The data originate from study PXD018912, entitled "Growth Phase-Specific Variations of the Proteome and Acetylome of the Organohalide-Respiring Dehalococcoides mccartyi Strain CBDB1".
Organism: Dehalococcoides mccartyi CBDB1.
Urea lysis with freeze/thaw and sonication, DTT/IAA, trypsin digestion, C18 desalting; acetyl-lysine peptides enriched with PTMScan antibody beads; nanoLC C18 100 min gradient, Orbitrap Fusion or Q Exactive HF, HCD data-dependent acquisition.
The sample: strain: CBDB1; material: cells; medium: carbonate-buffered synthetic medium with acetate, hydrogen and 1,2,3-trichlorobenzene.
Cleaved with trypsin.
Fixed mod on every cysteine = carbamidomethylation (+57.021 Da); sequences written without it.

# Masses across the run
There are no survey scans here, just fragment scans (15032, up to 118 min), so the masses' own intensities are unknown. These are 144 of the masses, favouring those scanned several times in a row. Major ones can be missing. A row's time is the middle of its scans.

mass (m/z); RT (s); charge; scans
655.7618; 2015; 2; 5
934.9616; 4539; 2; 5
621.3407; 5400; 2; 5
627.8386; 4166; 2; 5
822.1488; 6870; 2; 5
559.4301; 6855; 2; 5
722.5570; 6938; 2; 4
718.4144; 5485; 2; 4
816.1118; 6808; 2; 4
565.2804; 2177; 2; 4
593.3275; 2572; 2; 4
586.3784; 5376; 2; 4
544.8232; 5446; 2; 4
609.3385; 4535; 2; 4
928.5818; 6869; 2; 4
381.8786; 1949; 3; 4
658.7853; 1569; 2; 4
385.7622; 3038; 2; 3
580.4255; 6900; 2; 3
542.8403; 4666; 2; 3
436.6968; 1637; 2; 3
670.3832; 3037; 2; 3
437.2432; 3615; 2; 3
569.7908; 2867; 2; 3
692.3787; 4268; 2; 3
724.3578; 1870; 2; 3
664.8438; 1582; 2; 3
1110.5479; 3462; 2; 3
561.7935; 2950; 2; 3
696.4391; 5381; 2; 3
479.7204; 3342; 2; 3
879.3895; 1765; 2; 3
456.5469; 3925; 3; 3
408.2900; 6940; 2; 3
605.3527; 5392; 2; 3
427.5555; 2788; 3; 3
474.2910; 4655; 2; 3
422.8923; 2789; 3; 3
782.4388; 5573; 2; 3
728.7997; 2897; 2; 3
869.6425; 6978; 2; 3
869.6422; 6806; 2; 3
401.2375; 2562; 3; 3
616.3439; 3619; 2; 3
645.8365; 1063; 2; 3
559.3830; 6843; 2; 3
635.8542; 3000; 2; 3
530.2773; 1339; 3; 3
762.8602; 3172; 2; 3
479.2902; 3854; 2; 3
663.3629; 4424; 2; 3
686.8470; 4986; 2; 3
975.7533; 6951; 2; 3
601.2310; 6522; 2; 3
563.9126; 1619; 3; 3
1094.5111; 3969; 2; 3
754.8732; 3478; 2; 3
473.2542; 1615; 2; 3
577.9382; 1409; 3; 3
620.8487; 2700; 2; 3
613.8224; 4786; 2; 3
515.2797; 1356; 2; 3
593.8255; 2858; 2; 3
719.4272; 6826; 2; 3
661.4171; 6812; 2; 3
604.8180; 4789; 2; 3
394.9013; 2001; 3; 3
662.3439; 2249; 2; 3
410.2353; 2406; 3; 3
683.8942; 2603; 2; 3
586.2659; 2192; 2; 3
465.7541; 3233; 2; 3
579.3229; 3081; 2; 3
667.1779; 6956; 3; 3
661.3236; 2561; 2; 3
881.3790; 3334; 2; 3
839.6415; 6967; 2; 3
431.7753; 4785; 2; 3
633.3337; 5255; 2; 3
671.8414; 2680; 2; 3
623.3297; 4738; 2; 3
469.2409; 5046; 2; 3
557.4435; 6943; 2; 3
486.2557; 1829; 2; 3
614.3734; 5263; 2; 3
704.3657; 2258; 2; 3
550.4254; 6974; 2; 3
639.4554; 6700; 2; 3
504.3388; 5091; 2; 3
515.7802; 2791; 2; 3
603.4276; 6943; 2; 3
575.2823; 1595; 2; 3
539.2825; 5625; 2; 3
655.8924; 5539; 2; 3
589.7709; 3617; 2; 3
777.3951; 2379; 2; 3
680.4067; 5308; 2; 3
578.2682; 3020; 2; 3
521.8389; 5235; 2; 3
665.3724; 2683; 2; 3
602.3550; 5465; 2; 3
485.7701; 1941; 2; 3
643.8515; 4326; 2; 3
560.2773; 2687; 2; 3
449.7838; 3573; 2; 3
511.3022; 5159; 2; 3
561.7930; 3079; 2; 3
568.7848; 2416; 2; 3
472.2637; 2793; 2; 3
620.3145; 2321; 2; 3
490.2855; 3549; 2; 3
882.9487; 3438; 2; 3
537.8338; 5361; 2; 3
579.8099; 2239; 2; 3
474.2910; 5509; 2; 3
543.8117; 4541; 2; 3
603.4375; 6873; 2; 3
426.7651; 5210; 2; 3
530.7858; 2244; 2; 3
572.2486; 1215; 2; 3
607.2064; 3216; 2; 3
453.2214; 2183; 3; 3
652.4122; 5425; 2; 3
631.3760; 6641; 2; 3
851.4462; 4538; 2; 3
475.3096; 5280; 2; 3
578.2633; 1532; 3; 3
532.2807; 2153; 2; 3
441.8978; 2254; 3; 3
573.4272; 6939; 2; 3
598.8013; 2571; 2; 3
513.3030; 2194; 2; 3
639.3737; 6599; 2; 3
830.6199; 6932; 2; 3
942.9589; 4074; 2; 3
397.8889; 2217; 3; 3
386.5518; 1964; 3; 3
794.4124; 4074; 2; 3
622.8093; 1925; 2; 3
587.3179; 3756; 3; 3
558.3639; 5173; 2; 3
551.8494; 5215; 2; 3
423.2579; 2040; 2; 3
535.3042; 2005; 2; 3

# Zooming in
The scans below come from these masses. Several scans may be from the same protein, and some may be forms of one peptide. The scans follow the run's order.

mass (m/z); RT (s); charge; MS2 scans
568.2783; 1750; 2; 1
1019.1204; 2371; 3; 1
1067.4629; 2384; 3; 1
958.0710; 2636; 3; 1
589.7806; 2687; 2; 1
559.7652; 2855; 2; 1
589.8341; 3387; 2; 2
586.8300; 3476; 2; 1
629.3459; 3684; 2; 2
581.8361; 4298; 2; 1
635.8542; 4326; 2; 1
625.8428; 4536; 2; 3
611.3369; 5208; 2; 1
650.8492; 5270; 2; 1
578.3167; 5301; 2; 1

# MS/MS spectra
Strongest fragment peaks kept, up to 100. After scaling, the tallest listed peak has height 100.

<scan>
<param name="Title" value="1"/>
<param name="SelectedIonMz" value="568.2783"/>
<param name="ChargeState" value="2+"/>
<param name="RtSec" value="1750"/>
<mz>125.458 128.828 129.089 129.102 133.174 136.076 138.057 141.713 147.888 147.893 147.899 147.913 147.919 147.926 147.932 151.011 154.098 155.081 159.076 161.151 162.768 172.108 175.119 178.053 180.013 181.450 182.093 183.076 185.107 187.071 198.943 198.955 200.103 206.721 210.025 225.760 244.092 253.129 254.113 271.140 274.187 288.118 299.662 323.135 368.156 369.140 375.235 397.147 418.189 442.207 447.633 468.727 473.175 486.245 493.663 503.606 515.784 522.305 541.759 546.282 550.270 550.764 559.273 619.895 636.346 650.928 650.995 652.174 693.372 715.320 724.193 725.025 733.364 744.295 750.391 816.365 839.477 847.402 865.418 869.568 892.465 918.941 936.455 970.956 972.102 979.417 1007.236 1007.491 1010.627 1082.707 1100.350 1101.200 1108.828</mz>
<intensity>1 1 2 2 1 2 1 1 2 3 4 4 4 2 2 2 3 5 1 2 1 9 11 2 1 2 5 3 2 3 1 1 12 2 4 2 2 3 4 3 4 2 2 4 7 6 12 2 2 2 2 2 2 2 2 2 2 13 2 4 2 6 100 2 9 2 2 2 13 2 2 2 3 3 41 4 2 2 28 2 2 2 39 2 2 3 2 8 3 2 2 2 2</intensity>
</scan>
What each peak is:
- 175.12: y1
- 274.19: y2
- 375.24: y3
- 522.31: y4
- 636.35: y5
- 693.37: y6
- 750.39: y7
- 865.42: y8
- 936.46: y9
- 468.73: y9^2+
- 1007.49: y10
- 200.10: b2
- 271.14: b3
- 733.36: y7-NH3
- 847.40: y8-H2O
- 182.09: b2-H2O
- 183.08: b2-NH3
- 253.13: b3-H2O
- 254.11: b3-NH3
- 368.16: b4-H2O
- 369.14: b4-NH3
- 744.30: b8-NH3
- 172.11: a2
- 559.27: parent-H2O^2+
- 159.08: internal-AD-CO
- 187.07: internal-AD
- 244.09: internal-ADG
Interpretation: QAADGGNFTVR
Confidence: 99%

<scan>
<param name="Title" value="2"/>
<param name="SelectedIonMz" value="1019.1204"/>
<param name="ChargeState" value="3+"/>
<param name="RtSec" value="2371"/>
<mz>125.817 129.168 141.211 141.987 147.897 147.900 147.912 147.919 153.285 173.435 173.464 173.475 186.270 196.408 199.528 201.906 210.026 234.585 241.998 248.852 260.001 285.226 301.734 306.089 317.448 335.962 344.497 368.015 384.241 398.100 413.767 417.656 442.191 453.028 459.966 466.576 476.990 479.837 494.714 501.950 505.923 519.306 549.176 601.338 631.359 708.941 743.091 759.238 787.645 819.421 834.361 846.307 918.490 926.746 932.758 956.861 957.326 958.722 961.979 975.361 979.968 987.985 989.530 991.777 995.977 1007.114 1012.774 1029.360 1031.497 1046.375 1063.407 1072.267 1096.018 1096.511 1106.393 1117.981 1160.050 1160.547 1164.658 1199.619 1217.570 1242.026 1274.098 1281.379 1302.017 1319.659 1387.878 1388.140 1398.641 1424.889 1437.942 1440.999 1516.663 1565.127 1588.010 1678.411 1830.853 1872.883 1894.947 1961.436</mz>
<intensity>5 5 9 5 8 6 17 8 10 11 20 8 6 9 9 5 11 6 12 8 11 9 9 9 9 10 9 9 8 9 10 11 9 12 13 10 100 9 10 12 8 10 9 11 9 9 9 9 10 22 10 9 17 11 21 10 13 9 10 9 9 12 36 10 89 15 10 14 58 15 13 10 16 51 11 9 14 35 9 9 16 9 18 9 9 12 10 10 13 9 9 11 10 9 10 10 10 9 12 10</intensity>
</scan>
What each peak is:
- 819.42: y7
- 918.49: y8
- 989.53: y9
- 995.98: y18^2+
- 1031.50: y19^2+
- 1096.02: y20^2+
- 1160.05: y21^2+
- 1274.10: y23^2+
- 1063.41: b9
- 1046.38: b9-NH3
- 1012.77: parent-NH3^3+
- 1096.51: y20^2+ isotope
- 1160.55: y21^2+ isotope
Interpretation: EETM[Oxidation]NNQEAPETSEEETVAVENTKAEK with an M+2 precursor
Confidence: 90%

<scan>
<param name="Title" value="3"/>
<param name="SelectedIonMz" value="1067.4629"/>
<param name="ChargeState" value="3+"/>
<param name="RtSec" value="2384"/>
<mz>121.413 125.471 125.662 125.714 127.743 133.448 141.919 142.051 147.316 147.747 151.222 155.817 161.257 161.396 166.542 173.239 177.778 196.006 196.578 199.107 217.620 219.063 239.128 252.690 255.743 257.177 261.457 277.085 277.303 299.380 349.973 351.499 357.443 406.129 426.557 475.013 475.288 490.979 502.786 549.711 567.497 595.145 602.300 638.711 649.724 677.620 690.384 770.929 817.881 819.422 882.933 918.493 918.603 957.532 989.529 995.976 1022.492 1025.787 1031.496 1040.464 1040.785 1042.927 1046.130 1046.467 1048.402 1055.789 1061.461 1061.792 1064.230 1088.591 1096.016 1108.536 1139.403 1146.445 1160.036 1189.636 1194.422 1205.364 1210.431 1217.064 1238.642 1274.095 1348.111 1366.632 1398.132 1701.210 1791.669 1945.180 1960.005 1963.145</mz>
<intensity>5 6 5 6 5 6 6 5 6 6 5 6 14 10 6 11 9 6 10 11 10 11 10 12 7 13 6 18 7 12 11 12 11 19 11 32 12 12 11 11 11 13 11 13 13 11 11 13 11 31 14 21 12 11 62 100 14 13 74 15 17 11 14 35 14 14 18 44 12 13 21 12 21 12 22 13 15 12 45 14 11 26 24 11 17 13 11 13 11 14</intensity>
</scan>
What each peak is:
- 475.29: y4
- 690.38: y6
- 819.42: y7
- 918.49: y8
- 989.53: y9
- 1088.59: y10
- 1189.64: y11
- 882.93: y16^2+
- 995.98: y18^2+
- 1031.50: y19^2+
- 1096.02: y20^2+
- 1160.04: y21^2+
- 1217.06: y22^2+
- 1274.10: y23^2+
- 1398.13: y25^2+
- 277.09: b2
- 406.13: b3
- 1139.40: b9
- 1210.43: b10
- 1022.49: y19-H2O^2+
- 1146.45: b10-CH4SO
- 1046.13: parent-CH4SO^3+
- 1061.46: parent-H2O^3+
- 1061.79: parent-NH3^3+
- 1046.47: parent-CH4SO^3+ isotope
Interpretation: M[Oxidation]EETM[Oxidation]NNQEAPETSEEETVAVENTKAEK
Confidence: 99%

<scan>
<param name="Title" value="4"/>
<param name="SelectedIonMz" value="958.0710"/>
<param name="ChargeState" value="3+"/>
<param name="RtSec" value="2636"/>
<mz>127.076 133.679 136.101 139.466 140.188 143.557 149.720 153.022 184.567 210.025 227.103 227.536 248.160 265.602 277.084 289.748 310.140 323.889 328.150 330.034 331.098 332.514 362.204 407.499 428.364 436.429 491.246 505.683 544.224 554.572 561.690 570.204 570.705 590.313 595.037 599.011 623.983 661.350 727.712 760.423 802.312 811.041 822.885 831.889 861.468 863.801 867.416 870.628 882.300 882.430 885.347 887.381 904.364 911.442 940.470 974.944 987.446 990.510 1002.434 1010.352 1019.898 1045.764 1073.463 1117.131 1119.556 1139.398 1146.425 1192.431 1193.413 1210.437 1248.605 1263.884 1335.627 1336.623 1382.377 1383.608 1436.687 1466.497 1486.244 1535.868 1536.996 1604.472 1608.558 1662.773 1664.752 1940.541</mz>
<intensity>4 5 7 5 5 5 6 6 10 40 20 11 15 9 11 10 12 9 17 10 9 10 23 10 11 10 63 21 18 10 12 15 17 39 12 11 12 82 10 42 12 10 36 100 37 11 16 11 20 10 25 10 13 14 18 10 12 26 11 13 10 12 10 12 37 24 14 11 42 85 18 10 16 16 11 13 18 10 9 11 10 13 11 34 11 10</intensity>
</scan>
Compared with scan 3, this peptide measures about 328.18 Da lighter. Shared peaks include that scan's b2, b9 and b10. Shifted by that mass: that scan's y6 to 362.20 (y3 here), y7 to 491.25 (y4 here), y8 to 590.31 (y5 here), y9 to 661.35 (y6 here), y10 to 760.42 (y7 here).
What each peak is:
- 248.16: y2
- 362.20: y3
- 491.25: y4
- 590.31: y5
- 661.35: y6
- 760.42: y7
- 861.47: y8
- 990.51: y9
- 1119.56: y10
- 1248.61: y11
- 1335.63: y12
- 1436.69: y13
- 1662.77: y15
- 831.89: y15^2+
- 867.42: y16^2+
- 277.08: b2
- 882.30: b7
- 1010.35: b8
- 1139.40: b9
- 1210.44: b10
- 822.89: y15-H2O^2+
- 987.45: y18-NH3^2+
- 1192.43: b10-H2O
- 1193.41: b10-NH3
- 227.10: internal-PE
- 310.14: internal-PET-H2O
- 328.15: internal-PET
- 544.22: internal-PETSE
- 1336.62: y12 isotope
Interpretation: M[Oxidation]EETM[Oxidation]NNQEAPETSEEETVAVENTK
Confidence: 99%

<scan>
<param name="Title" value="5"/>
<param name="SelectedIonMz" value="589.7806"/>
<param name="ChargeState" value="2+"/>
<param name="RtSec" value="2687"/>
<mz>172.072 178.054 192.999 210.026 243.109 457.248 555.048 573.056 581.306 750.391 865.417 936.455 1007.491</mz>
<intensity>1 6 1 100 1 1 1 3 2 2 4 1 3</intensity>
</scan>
What each peak is:
- 750.39: y7
- 865.42: y8
- 936.46: y9
- 1007.49: y10
- 172.07: b1
- 243.11: b2
Interpretation: [Carbamyl]-QAADGGNFTVR
Confidence: 40%

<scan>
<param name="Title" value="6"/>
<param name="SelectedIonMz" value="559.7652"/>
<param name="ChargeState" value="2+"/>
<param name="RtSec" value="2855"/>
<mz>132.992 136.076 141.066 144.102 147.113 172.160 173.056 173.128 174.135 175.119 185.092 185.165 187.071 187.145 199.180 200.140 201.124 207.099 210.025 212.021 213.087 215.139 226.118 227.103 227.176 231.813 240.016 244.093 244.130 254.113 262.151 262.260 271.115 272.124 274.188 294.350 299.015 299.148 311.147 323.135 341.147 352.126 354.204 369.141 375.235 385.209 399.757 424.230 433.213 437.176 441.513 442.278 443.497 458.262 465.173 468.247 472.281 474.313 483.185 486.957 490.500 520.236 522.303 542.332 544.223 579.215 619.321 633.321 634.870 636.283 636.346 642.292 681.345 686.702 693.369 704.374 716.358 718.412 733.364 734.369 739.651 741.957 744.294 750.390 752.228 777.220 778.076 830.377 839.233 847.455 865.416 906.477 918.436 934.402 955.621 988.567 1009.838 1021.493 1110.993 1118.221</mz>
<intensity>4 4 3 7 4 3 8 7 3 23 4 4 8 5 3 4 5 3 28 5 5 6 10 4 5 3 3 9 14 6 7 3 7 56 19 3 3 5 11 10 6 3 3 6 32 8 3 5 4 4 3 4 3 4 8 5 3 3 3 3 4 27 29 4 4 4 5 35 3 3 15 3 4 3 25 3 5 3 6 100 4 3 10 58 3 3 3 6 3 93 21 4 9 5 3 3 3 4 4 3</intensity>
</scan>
Relative to scan 1, the neutral mass is about 17.03 Da lighter. Recurring here: scan 1's y1, y2, y3, y4, y5, y6, y7 and y8. Shifted by that mass: that scan's b3 to 254.11.
What each peak is:
- 175.12: y1
- 274.19: y2
- 375.24: y3
- 522.30: y4
- 636.35: y5
- 693.37: y6
- 750.39: y7
- 865.42: y8
- 433.21: y8^2+
- 254.11: b3
- 369.14: b4
- 483.19: b6
- 744.29: b8
- 619.32: y5-NH3
- 733.36: y7-NH3
- 918.44: y9-H2O
- 465.17: b6-H2O
- 579.22: b7-H2O
- 226.12: a3
- 341.15: a4
- 244.09: internal-ADG
Interpretation: [Gln->pyro-Glu]-QAADGGNFTVR
Confidence: 99%

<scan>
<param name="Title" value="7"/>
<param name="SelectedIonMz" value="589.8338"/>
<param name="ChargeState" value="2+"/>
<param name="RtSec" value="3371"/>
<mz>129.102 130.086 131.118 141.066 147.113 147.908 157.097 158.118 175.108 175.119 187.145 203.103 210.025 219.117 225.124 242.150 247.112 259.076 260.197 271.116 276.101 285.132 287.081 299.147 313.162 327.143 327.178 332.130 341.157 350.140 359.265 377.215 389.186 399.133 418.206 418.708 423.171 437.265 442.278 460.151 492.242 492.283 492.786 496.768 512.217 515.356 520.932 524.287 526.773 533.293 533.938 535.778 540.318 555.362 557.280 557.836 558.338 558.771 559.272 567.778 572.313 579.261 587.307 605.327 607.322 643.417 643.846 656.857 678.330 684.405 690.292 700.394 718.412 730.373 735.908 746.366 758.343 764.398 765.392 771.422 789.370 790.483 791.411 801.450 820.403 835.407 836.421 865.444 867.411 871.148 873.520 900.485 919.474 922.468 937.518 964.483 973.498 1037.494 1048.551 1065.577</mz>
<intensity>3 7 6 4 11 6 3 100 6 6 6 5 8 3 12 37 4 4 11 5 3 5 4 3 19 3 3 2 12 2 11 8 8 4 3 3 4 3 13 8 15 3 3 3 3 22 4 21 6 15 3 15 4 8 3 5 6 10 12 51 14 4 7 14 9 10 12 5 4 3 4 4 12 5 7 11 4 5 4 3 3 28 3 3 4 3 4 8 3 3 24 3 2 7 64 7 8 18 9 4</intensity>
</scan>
What each peak is:
- 147.11: y1
- 260.20: y2
- 359.27: y3
- 515.36: y5
- 643.42: y6
- 790.48: y7
- 937.52: y8
- 1065.58: y9
- 533.29: y9^2+
- 242.15: b2
- 389.19: b3
- 820.40: b7
- 919.47: b8
- 129.10: y1-H2O
- 130.09: y1-NH3
- 873.52: y8-CH4SO
- 1048.55: y9-NH3
- 225.12: b2-NH3
- 557.84: parent-CH4SO^2+
- 423.17: internal-QM[Oxidation]F
- 558.34: parent-CH4SO^2+ isotope
Interpretation: IQM[Oxidation]FQGVVLK
Confidence: 99%

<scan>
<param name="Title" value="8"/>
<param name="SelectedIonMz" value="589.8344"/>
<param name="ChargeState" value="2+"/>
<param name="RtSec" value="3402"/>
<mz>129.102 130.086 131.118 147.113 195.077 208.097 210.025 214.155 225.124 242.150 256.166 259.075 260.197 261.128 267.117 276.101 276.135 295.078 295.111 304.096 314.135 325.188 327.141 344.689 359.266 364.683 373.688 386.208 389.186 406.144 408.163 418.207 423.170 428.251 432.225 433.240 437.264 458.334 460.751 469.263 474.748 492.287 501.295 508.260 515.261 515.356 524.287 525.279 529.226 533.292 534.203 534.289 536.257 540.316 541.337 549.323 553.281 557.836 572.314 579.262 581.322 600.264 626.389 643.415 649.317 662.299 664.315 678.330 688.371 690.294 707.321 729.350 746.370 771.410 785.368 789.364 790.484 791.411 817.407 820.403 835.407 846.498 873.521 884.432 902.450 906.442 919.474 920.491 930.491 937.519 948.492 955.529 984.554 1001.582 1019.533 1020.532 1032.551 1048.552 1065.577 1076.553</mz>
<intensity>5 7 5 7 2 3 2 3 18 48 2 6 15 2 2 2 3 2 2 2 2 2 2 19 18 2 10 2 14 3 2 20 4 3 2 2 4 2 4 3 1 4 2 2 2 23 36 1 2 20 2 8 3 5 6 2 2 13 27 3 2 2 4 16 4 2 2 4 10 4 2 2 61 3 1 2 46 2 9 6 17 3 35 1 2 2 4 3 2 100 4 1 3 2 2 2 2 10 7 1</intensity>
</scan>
Same precursor as scan 7. The peaks in common include that scan's y2, y3, y5, y6, y7, y8, y9 and y9^2+.
What each peak is:
- 147.11: y1
- 260.20: y2
- 359.27: y3
- 458.33: y4
- 515.36: y5
- 643.42: y6
- 790.48: y7
- 937.52: y8
- 469.26: y8^2+
- 1065.58: y9
- 533.29: y9^2+
- 242.15: b2
- 389.19: b3
- 536.26: b4
- 664.32: b5
- 820.40: b7
- 919.47: b8
- 1032.55: b9
- 129.10: y1-H2O
- 130.09: y1-NH3
- 626.39: y6-NH3
- 873.52: y8-CH4SO
- 920.49: y8-NH3
- 437.26: y8-CH4SO^2+
- 460.75: y8-NH3^2+
- 1001.58: y9-CH4SO
- 1048.55: y9-NH3
- 501.30: y9-CH4SO^2+
- 225.12: b2-NH3
- 325.19: b3-CH4SO
- 902.45: b8-NH3
- 214.16: a2
- 508.26: a4
- 557.84: parent-CH4SO^2+
- 581.32: parent-NH3^2+
- 256.17: internal-GVV
- 267.12: internal-M[Oxidation]F-CO
- 276.10: internal-QM[Oxidation]
- 276.14: internal-FQ
- 295.11: internal-M[Oxidation]F
- 423.17: internal-QM[Oxidation]F
- 432.23: internal-FQGV
Interpretation: IQM[Oxidation]FQGVVLK
Confidence: 99%
Another precursor seems to contribute: KADIIM[Oxidation]M[Oxidation]LAPDTSQAK (3+), giving b4 428.25, y4 433.24, y5 534.29, b5 541.34, y6 649.32, b6 688.37, y7 746.37, y8 817.41, b7 835.41, y9 930.49, b8 948.49, b9 1019.53

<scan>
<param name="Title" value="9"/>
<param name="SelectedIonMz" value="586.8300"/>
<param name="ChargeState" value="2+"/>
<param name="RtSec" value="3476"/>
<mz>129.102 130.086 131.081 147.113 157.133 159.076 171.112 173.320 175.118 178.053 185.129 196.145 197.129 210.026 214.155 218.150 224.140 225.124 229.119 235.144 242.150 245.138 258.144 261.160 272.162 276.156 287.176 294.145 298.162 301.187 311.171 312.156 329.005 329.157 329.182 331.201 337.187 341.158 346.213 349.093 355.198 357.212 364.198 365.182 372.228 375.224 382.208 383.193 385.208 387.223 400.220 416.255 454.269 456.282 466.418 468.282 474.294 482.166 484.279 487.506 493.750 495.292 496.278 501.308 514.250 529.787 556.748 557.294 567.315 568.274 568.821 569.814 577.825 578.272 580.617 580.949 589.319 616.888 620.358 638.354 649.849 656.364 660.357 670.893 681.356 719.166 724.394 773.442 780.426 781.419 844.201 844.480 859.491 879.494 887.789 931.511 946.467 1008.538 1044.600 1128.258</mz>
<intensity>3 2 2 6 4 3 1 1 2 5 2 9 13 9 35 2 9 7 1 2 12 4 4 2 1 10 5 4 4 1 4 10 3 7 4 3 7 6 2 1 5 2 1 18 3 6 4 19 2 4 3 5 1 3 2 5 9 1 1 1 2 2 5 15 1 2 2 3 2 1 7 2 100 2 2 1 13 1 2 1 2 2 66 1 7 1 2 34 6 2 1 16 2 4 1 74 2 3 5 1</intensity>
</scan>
What each peak is:
- 147.11: y1
- 276.16: y2
- 375.22: y3
- 474.29: y4
- 589.32: y5
- 660.36: y6
- 773.44: y7
- 387.22: y7^2+
- 844.48: y8
- 931.51: y9
- 1044.60: y10
- 242.15: b2
- 329.18: b3
- 400.22: b4
- 129.10: y1-H2O
- 130.09: y1-NH3
- 258.14: y2-H2O
- 357.21: y3-H2O
- 456.28: y4-H2O
- 224.14: b2-H2O
- 225.12: b2-NH3
- 311.17: b3-H2O
- 312.16: b3-NH3
- 382.21: b4-H2O
- 383.19: b4-NH3
- 495.29: b5-H2O
- 496.28: b5-NH3
- 567.32: b6-NH3
- 681.36: b7-H2O
- 780.43: b8-H2O
- 879.49: b9-H2O
- 1008.54: b10-H2O
- 214.16: a2
- 301.19: a3
- 577.83: parent-H2O^2+
- 131.08: internal-SA-CO
- 157.13: internal-AI-CO
- 159.08: internal-SA
- 185.13: internal-AI
- 229.12: internal-VE
- 272.16: internal-LSA
- 385.21: internal-ADVV
Interpretation: QLSAIADVVEK
Confidence: 99%

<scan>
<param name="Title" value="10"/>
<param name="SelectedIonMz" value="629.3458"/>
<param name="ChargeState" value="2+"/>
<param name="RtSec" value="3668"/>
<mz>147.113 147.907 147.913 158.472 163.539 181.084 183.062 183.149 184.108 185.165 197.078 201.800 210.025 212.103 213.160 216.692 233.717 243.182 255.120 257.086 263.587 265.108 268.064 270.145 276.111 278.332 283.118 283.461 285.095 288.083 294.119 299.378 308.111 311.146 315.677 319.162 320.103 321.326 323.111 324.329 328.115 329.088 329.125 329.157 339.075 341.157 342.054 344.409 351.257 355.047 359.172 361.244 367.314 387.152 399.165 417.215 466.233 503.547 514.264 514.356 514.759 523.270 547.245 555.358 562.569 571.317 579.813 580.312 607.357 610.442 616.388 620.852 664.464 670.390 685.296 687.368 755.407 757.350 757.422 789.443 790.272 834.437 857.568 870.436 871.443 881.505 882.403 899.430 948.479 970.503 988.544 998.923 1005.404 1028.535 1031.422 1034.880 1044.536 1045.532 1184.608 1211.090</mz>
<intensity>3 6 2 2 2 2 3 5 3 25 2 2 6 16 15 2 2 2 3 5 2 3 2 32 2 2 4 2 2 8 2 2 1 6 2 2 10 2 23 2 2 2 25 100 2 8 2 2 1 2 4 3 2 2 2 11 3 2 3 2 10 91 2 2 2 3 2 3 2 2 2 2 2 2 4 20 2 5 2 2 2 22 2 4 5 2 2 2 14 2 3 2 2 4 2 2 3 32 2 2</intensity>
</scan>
What each peak is:
- 147.11: y1
- 361.24: y3
- 315.68: y6^2+
- 687.37: y7
- 834.44: y8
- 948.48: y9
- 1045.53: y10
- 523.27: y10^2+
- 579.81: y11^2+
- 213.16: b2
- 466.23: y9-NH3^2+
- 514.26: y10-H2O^2+
- 514.76: y10-NH3^2+
- 185.17: a2
- 212.10: internal-GPG
- 359.17: internal-PNF
- 580.31: y11^2+ isotope
Interpretation: VLPNFGPGDTIK
Confidence: 99%

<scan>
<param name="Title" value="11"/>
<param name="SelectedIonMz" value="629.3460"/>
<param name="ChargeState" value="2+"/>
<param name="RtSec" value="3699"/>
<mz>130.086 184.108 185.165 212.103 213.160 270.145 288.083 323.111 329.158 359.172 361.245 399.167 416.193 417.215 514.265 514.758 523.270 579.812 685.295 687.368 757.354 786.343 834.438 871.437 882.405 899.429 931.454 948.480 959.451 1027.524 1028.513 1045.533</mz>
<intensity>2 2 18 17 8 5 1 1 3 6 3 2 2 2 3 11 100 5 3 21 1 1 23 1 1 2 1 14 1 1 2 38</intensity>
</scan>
The same precursor as scan 10. Recurring here: that scan's b2, y3, y7, y8, y9, y10, y10^2+ and y11^2+.
What each peak is:
- 361.25: y3
- 687.37: y7
- 834.44: y8
- 948.48: y9
- 1045.53: y10
- 523.27: y10^2+
- 579.81: y11^2+
- 213.16: b2
- 130.09: y1-NH3
- 931.45: y9-NH3
- 1027.52: y10-H2O
- 1028.51: y10-NH3
- 514.27: y10-H2O^2+
- 514.76: y10-NH3^2+
- 185.17: a2
- 184.11: internal-PN-CO
- 212.10: internal-PN
- 359.17: internal-PNF
- 416.19: internal-PNFG
Interpretation: VLPNFGPGDTIK
Confidence: 99%

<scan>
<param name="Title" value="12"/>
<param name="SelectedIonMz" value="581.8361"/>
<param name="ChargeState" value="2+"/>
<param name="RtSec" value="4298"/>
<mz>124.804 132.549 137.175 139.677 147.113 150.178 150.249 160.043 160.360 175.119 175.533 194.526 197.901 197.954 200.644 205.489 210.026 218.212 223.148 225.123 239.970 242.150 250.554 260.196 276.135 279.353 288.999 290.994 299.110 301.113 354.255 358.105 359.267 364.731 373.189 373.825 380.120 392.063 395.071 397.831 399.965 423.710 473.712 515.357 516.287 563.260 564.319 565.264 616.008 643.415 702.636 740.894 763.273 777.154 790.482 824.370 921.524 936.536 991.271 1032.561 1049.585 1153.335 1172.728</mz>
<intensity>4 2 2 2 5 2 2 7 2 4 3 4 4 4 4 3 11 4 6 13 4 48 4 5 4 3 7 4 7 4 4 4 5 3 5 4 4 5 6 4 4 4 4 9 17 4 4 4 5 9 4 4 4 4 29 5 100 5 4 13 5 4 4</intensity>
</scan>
Against scan 7, the neutral mass is about 16.00 Da lighter. Shared peaks include that scan's b2, y1, y2, y3, y5, y6 and y7. Shifted by that mass: scan 7's b3 to 373.19, y8 to 921.52, y9 to 1049.59.
What each peak is:
- 147.11: y1
- 260.20: y2
- 359.27: y3
- 515.36: y5
- 643.42: y6
- 790.48: y7
- 921.52: y8
- 1049.59: y9
- 242.15: b2
- 373.19: b3
- 1032.56: y9-NH3
- 225.12: b2-NH3
- 276.14: internal-FQ
Interpretation: IQMFQGVVLK
Confidence: 99%

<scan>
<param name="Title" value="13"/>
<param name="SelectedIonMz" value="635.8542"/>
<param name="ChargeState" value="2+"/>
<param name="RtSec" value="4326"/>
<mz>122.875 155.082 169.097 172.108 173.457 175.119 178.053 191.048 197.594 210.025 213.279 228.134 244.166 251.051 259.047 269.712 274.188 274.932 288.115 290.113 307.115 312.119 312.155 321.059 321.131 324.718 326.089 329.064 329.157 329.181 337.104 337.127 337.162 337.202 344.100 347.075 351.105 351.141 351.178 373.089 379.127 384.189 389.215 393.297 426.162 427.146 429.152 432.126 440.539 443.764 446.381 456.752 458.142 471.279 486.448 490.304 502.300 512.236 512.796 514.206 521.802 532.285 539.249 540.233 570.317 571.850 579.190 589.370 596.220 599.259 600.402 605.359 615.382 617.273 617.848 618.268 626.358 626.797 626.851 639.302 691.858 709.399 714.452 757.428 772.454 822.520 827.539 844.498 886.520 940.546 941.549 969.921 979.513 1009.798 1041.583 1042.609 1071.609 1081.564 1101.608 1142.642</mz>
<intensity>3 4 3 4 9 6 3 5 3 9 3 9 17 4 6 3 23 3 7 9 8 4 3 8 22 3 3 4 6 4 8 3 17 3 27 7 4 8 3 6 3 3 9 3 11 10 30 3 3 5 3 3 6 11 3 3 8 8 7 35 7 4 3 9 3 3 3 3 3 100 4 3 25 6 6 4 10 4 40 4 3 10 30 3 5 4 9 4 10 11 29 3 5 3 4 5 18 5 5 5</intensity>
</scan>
What each peak is:
- 175.12: y1
- 274.19: y2
- 389.22: y3
- 502.30: y4
- 615.38: y5
- 714.45: y6
- 827.54: y7
- 1071.61: y9
- 1142.64: y10
- 312.12: b3-NH3
- 426.16: b4-H2O
- 427.15: b4-NH3
- 539.25: b5-H2O
- 540.23: b5-NH3
- 639.30: b6-NH3
- 979.51: b9-H2O
- 172.11: a2
- 626.85: parent-H2O^2+
Interpretation: QAEDIVLLDVR
Confidence: 99%

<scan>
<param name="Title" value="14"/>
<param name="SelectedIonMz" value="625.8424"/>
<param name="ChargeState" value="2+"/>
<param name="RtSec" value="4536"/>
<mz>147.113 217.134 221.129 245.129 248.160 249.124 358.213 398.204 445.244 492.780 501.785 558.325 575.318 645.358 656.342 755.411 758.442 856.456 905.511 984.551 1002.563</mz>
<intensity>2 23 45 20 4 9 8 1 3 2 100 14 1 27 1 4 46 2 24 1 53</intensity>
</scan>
What each peak is:
- 147.11: y1
- 248.16: y2
- 558.33: y5
- 645.36: y6
- 758.44: y7
- 905.51: y8
- 1002.56: y9
- 501.79: y9^2+
- 575.32: y10^2+
- 249.12: b2
- 984.55: y9-H2O
- 492.78: y9-H2O^2+
- 221.13: a2
- 217.13: internal-FP-CO
- 245.13: internal-FP
- 358.21: internal-PFL
- 398.20: internal-SPNV
- 445.24: internal-PFLS
- 656.34: internal-PFLSPN
Interpretation: TFPFLSPNVTK
Confidence: 99%

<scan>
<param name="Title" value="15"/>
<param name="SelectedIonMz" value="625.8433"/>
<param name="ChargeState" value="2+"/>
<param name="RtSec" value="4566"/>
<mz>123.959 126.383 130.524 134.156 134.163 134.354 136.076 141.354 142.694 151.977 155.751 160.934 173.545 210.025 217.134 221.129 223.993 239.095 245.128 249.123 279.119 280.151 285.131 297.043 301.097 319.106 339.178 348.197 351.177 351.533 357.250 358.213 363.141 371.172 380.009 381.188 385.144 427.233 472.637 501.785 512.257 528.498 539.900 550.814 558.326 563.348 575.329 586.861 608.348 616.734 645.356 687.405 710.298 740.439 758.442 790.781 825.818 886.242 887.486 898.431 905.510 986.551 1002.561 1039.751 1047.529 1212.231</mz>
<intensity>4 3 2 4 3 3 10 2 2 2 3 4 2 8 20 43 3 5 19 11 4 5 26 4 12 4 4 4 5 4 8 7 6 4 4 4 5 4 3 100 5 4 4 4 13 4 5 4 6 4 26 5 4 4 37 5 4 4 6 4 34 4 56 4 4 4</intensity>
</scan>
The same precursor as scan 14. The peaks in common include that scan's b2, y5, y6, y7, y8, y9 and y9^2+.
What each peak is:
- 558.33: y5
- 645.36: y6
- 758.44: y7
- 905.51: y8
- 1002.56: y9
- 501.79: y9^2+
- 249.12: b2
- 221.13: a2
- 217.13: internal-FP-CO
- 245.13: internal-FP
- 358.21: internal-PFL
Interpretation: TFPFLSPNVTK
Confidence: 99%

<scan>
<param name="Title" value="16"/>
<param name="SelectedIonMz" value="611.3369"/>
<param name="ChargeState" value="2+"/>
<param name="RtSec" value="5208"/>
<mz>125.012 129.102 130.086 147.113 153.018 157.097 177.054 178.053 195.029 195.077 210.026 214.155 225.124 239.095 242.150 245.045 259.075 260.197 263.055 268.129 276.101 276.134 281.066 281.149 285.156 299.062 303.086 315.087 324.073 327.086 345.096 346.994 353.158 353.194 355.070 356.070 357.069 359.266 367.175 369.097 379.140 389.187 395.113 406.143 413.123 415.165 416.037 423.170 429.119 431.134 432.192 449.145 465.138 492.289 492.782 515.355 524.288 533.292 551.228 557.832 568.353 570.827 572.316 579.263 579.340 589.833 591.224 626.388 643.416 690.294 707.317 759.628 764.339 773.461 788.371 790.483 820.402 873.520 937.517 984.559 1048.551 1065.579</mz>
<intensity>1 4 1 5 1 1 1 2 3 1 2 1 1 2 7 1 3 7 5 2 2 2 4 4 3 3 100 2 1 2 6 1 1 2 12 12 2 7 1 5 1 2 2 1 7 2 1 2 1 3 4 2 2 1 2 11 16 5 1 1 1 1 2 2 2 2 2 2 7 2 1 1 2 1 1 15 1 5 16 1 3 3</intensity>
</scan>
Against scan 8, this peptide measures about 43.01 Da heavier. Recurring here: that scan's y2, y3, y5, y6, y7, y8, y9 and y9^2+. Shifted by that mass: that scan's b2 to 285.16, b3 to 432.19, b4 to 579.26, b5 to 707.32.
What each peak is:
- 147.11: y1
- 260.20: y2
- 359.27: y3
- 515.36: y5
- 643.42: y6
- 790.48: y7
- 937.52: y8
- 1065.58: y9
- 533.29: y9^2+
- 157.10: b1
- 285.16: b2
- 432.19: b3
- 579.26: b4
- 707.32: b5
- 764.34: b6
- 130.09: y1-NH3
- 626.39: y6-NH3
- 773.46: y7-NH3
- 873.52: y8-CH4SO
- 1048.55: y9-NH3
- 268.13: b2-NH3
- 415.17: b3-NH3
- 690.29: b5-NH3
- 129.10: a1
- 579.34: parent-CH4SO^2+
- 423.17: internal-QM[Oxidation]F
- 551.23: internal-QM[Oxidation]FQ
Interpretation: [Carbamyl]-IQM[Oxidation]FQGVVLK
Confidence: 80%

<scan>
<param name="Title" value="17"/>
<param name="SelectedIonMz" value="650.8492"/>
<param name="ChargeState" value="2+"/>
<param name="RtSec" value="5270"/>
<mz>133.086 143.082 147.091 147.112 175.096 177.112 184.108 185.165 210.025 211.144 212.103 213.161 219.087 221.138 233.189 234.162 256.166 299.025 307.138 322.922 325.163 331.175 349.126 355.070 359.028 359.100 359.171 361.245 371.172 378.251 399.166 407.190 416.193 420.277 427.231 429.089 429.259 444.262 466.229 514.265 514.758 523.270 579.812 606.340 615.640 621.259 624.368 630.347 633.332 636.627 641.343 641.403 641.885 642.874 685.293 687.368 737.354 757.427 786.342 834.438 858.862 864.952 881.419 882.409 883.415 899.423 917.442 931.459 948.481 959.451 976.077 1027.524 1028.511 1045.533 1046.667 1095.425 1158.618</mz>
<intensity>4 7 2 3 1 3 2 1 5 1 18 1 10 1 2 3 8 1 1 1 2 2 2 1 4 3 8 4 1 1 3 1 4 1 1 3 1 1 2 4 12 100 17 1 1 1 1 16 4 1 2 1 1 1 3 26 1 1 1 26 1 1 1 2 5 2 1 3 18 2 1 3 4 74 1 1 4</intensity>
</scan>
Against scan 11, this peptide measures about 43.01 Da heavier. Shared peaks include scan 11's y3, y7, y8, y9, y10, y10^2+ and y11^2+. Moved by the same mass: that scan's b2 to 256.17.
What each peak is:
- 147.11: y1
- 361.25: y3
- 630.35: y6
- 687.37: y7
- 834.44: y8
- 948.48: y9
- 1045.53: y10
- 523.27: y10^2+
- 1158.62: y11
- 579.81: y11^2+
- 143.08: b1
- 256.17: b2
- 931.46: y9-NH3
- 466.23: y9-NH3^2+
- 1027.52: y10-H2O
- 1028.51: y10-NH3
- 514.27: y10-H2O^2+
- 514.76: y10-NH3^2+
- 184.11: internal-PN-CO
- 211.14: internal-LP
- 212.10: internal-PN
- 359.17: internal-PNF
- 416.19: internal-PNFG
Interpretation: [Carbamyl]-VLPNFGPGDTIK
Confidence: 85%

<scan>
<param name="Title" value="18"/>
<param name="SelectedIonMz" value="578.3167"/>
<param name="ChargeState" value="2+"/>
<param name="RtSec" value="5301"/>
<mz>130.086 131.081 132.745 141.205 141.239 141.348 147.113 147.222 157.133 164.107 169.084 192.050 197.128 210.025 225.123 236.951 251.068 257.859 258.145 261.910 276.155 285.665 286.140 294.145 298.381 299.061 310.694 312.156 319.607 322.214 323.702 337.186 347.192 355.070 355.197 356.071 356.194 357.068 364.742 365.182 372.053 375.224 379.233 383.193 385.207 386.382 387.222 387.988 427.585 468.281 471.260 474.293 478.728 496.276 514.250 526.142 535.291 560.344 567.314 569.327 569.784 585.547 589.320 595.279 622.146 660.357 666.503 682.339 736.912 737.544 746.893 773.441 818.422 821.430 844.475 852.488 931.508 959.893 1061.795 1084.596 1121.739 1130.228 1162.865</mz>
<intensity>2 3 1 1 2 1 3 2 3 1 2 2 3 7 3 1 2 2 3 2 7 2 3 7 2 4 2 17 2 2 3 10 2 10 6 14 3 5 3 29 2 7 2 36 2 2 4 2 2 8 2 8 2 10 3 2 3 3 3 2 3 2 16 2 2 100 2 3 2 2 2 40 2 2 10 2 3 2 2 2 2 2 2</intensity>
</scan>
Compared with scan 9, the neutral mass is about 17.03 Da lighter. Recurring here: that scan's y3, y4, y5, y6, y7, y7^2+, y8 and y9. Shifted by that mass: that scan's b2 to 225.12, b3 to 312.16, b4 to 383.19.
What each peak is:
- 147.11: y1
- 276.16: y2
- 375.22: y3
- 474.29: y4
- 589.32: y5
- 660.36: y6
- 773.44: y7
- 387.22: y7^2+
- 844.48: y8
- 931.51: y9
- 225.12: b2
- 312.16: b3
- 383.19: b4
- 496.28: b5
- 567.31: b6
- 682.34: b7
- 130.09: y1-NH3
- 258.15: y2-H2O
- 294.15: b3-H2O
- 365.18: b4-H2O
- 197.13: a2
- 355.20: a4
- 468.28: a5
- 286.14: internal-ADV
- 385.21: internal-ADVV
Interpretation: [Gln->pyro-Glu]-QLSAIADVVEK
Confidence: 99%

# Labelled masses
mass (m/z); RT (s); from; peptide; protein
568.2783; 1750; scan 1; QAADGGNFTVR; rplS
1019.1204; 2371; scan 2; EETM[Oxidation]NNQEAPETSEEETVAVENTKAEK with an M+2 precursor; rplS
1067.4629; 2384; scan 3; M[Oxidation]EETM[Oxidation]NNQEAPETSEEETVAVENTKAEK; rplS
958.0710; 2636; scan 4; M[Oxidation]EETM[Oxidation]NNQEAPETSEEETVAVENTK; rplS
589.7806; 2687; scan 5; [Carbamyl]-QAADGGNFTVR (only a guess); rplS, if the peptide is right
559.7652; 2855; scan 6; [Gln->pyro-Glu]-QAADGGNFTVR; rplS
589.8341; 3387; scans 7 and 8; IQM[Oxidation]FQGVVLK; rplS
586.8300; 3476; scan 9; QLSAIADVVEK; rsfS
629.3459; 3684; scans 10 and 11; VLPNFGPGDTIK; rplS
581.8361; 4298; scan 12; IQMFQGVVLK; rplS
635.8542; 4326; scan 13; QAEDIVLLDVR; rsfS
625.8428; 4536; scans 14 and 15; TFPFLSPNVTK; rplS
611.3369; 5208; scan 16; [Carbamyl]-IQM[Oxidation]FQGVVLK (uncertain); rplS, if the peptide is right
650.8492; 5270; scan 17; [Carbamyl]-VLPNFGPGDTIK; rplS
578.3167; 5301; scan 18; [Gln->pyro-Glu]-QLSAIADVVEK; rsfS

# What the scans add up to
- Scans 1, 2, 3, 4, 6, 7, 8, 10, 11, 12, 14, 15 and 17: 7 peptides of Large ribosomal subunit protein bL19 (rplS, Q3ZZA7). These scans cover residues 1-40, 53-62, 65-75 and 86-96 of its 131 residues. Scans 5 and 16 may belong here too.
- Scans 9, 13 and 18: 2 peptides of Ribosomal silencing factor RsfS (rsfS, A0A916NUB0). These scans cover residues 18-28 and 47-57 of its 114 residues.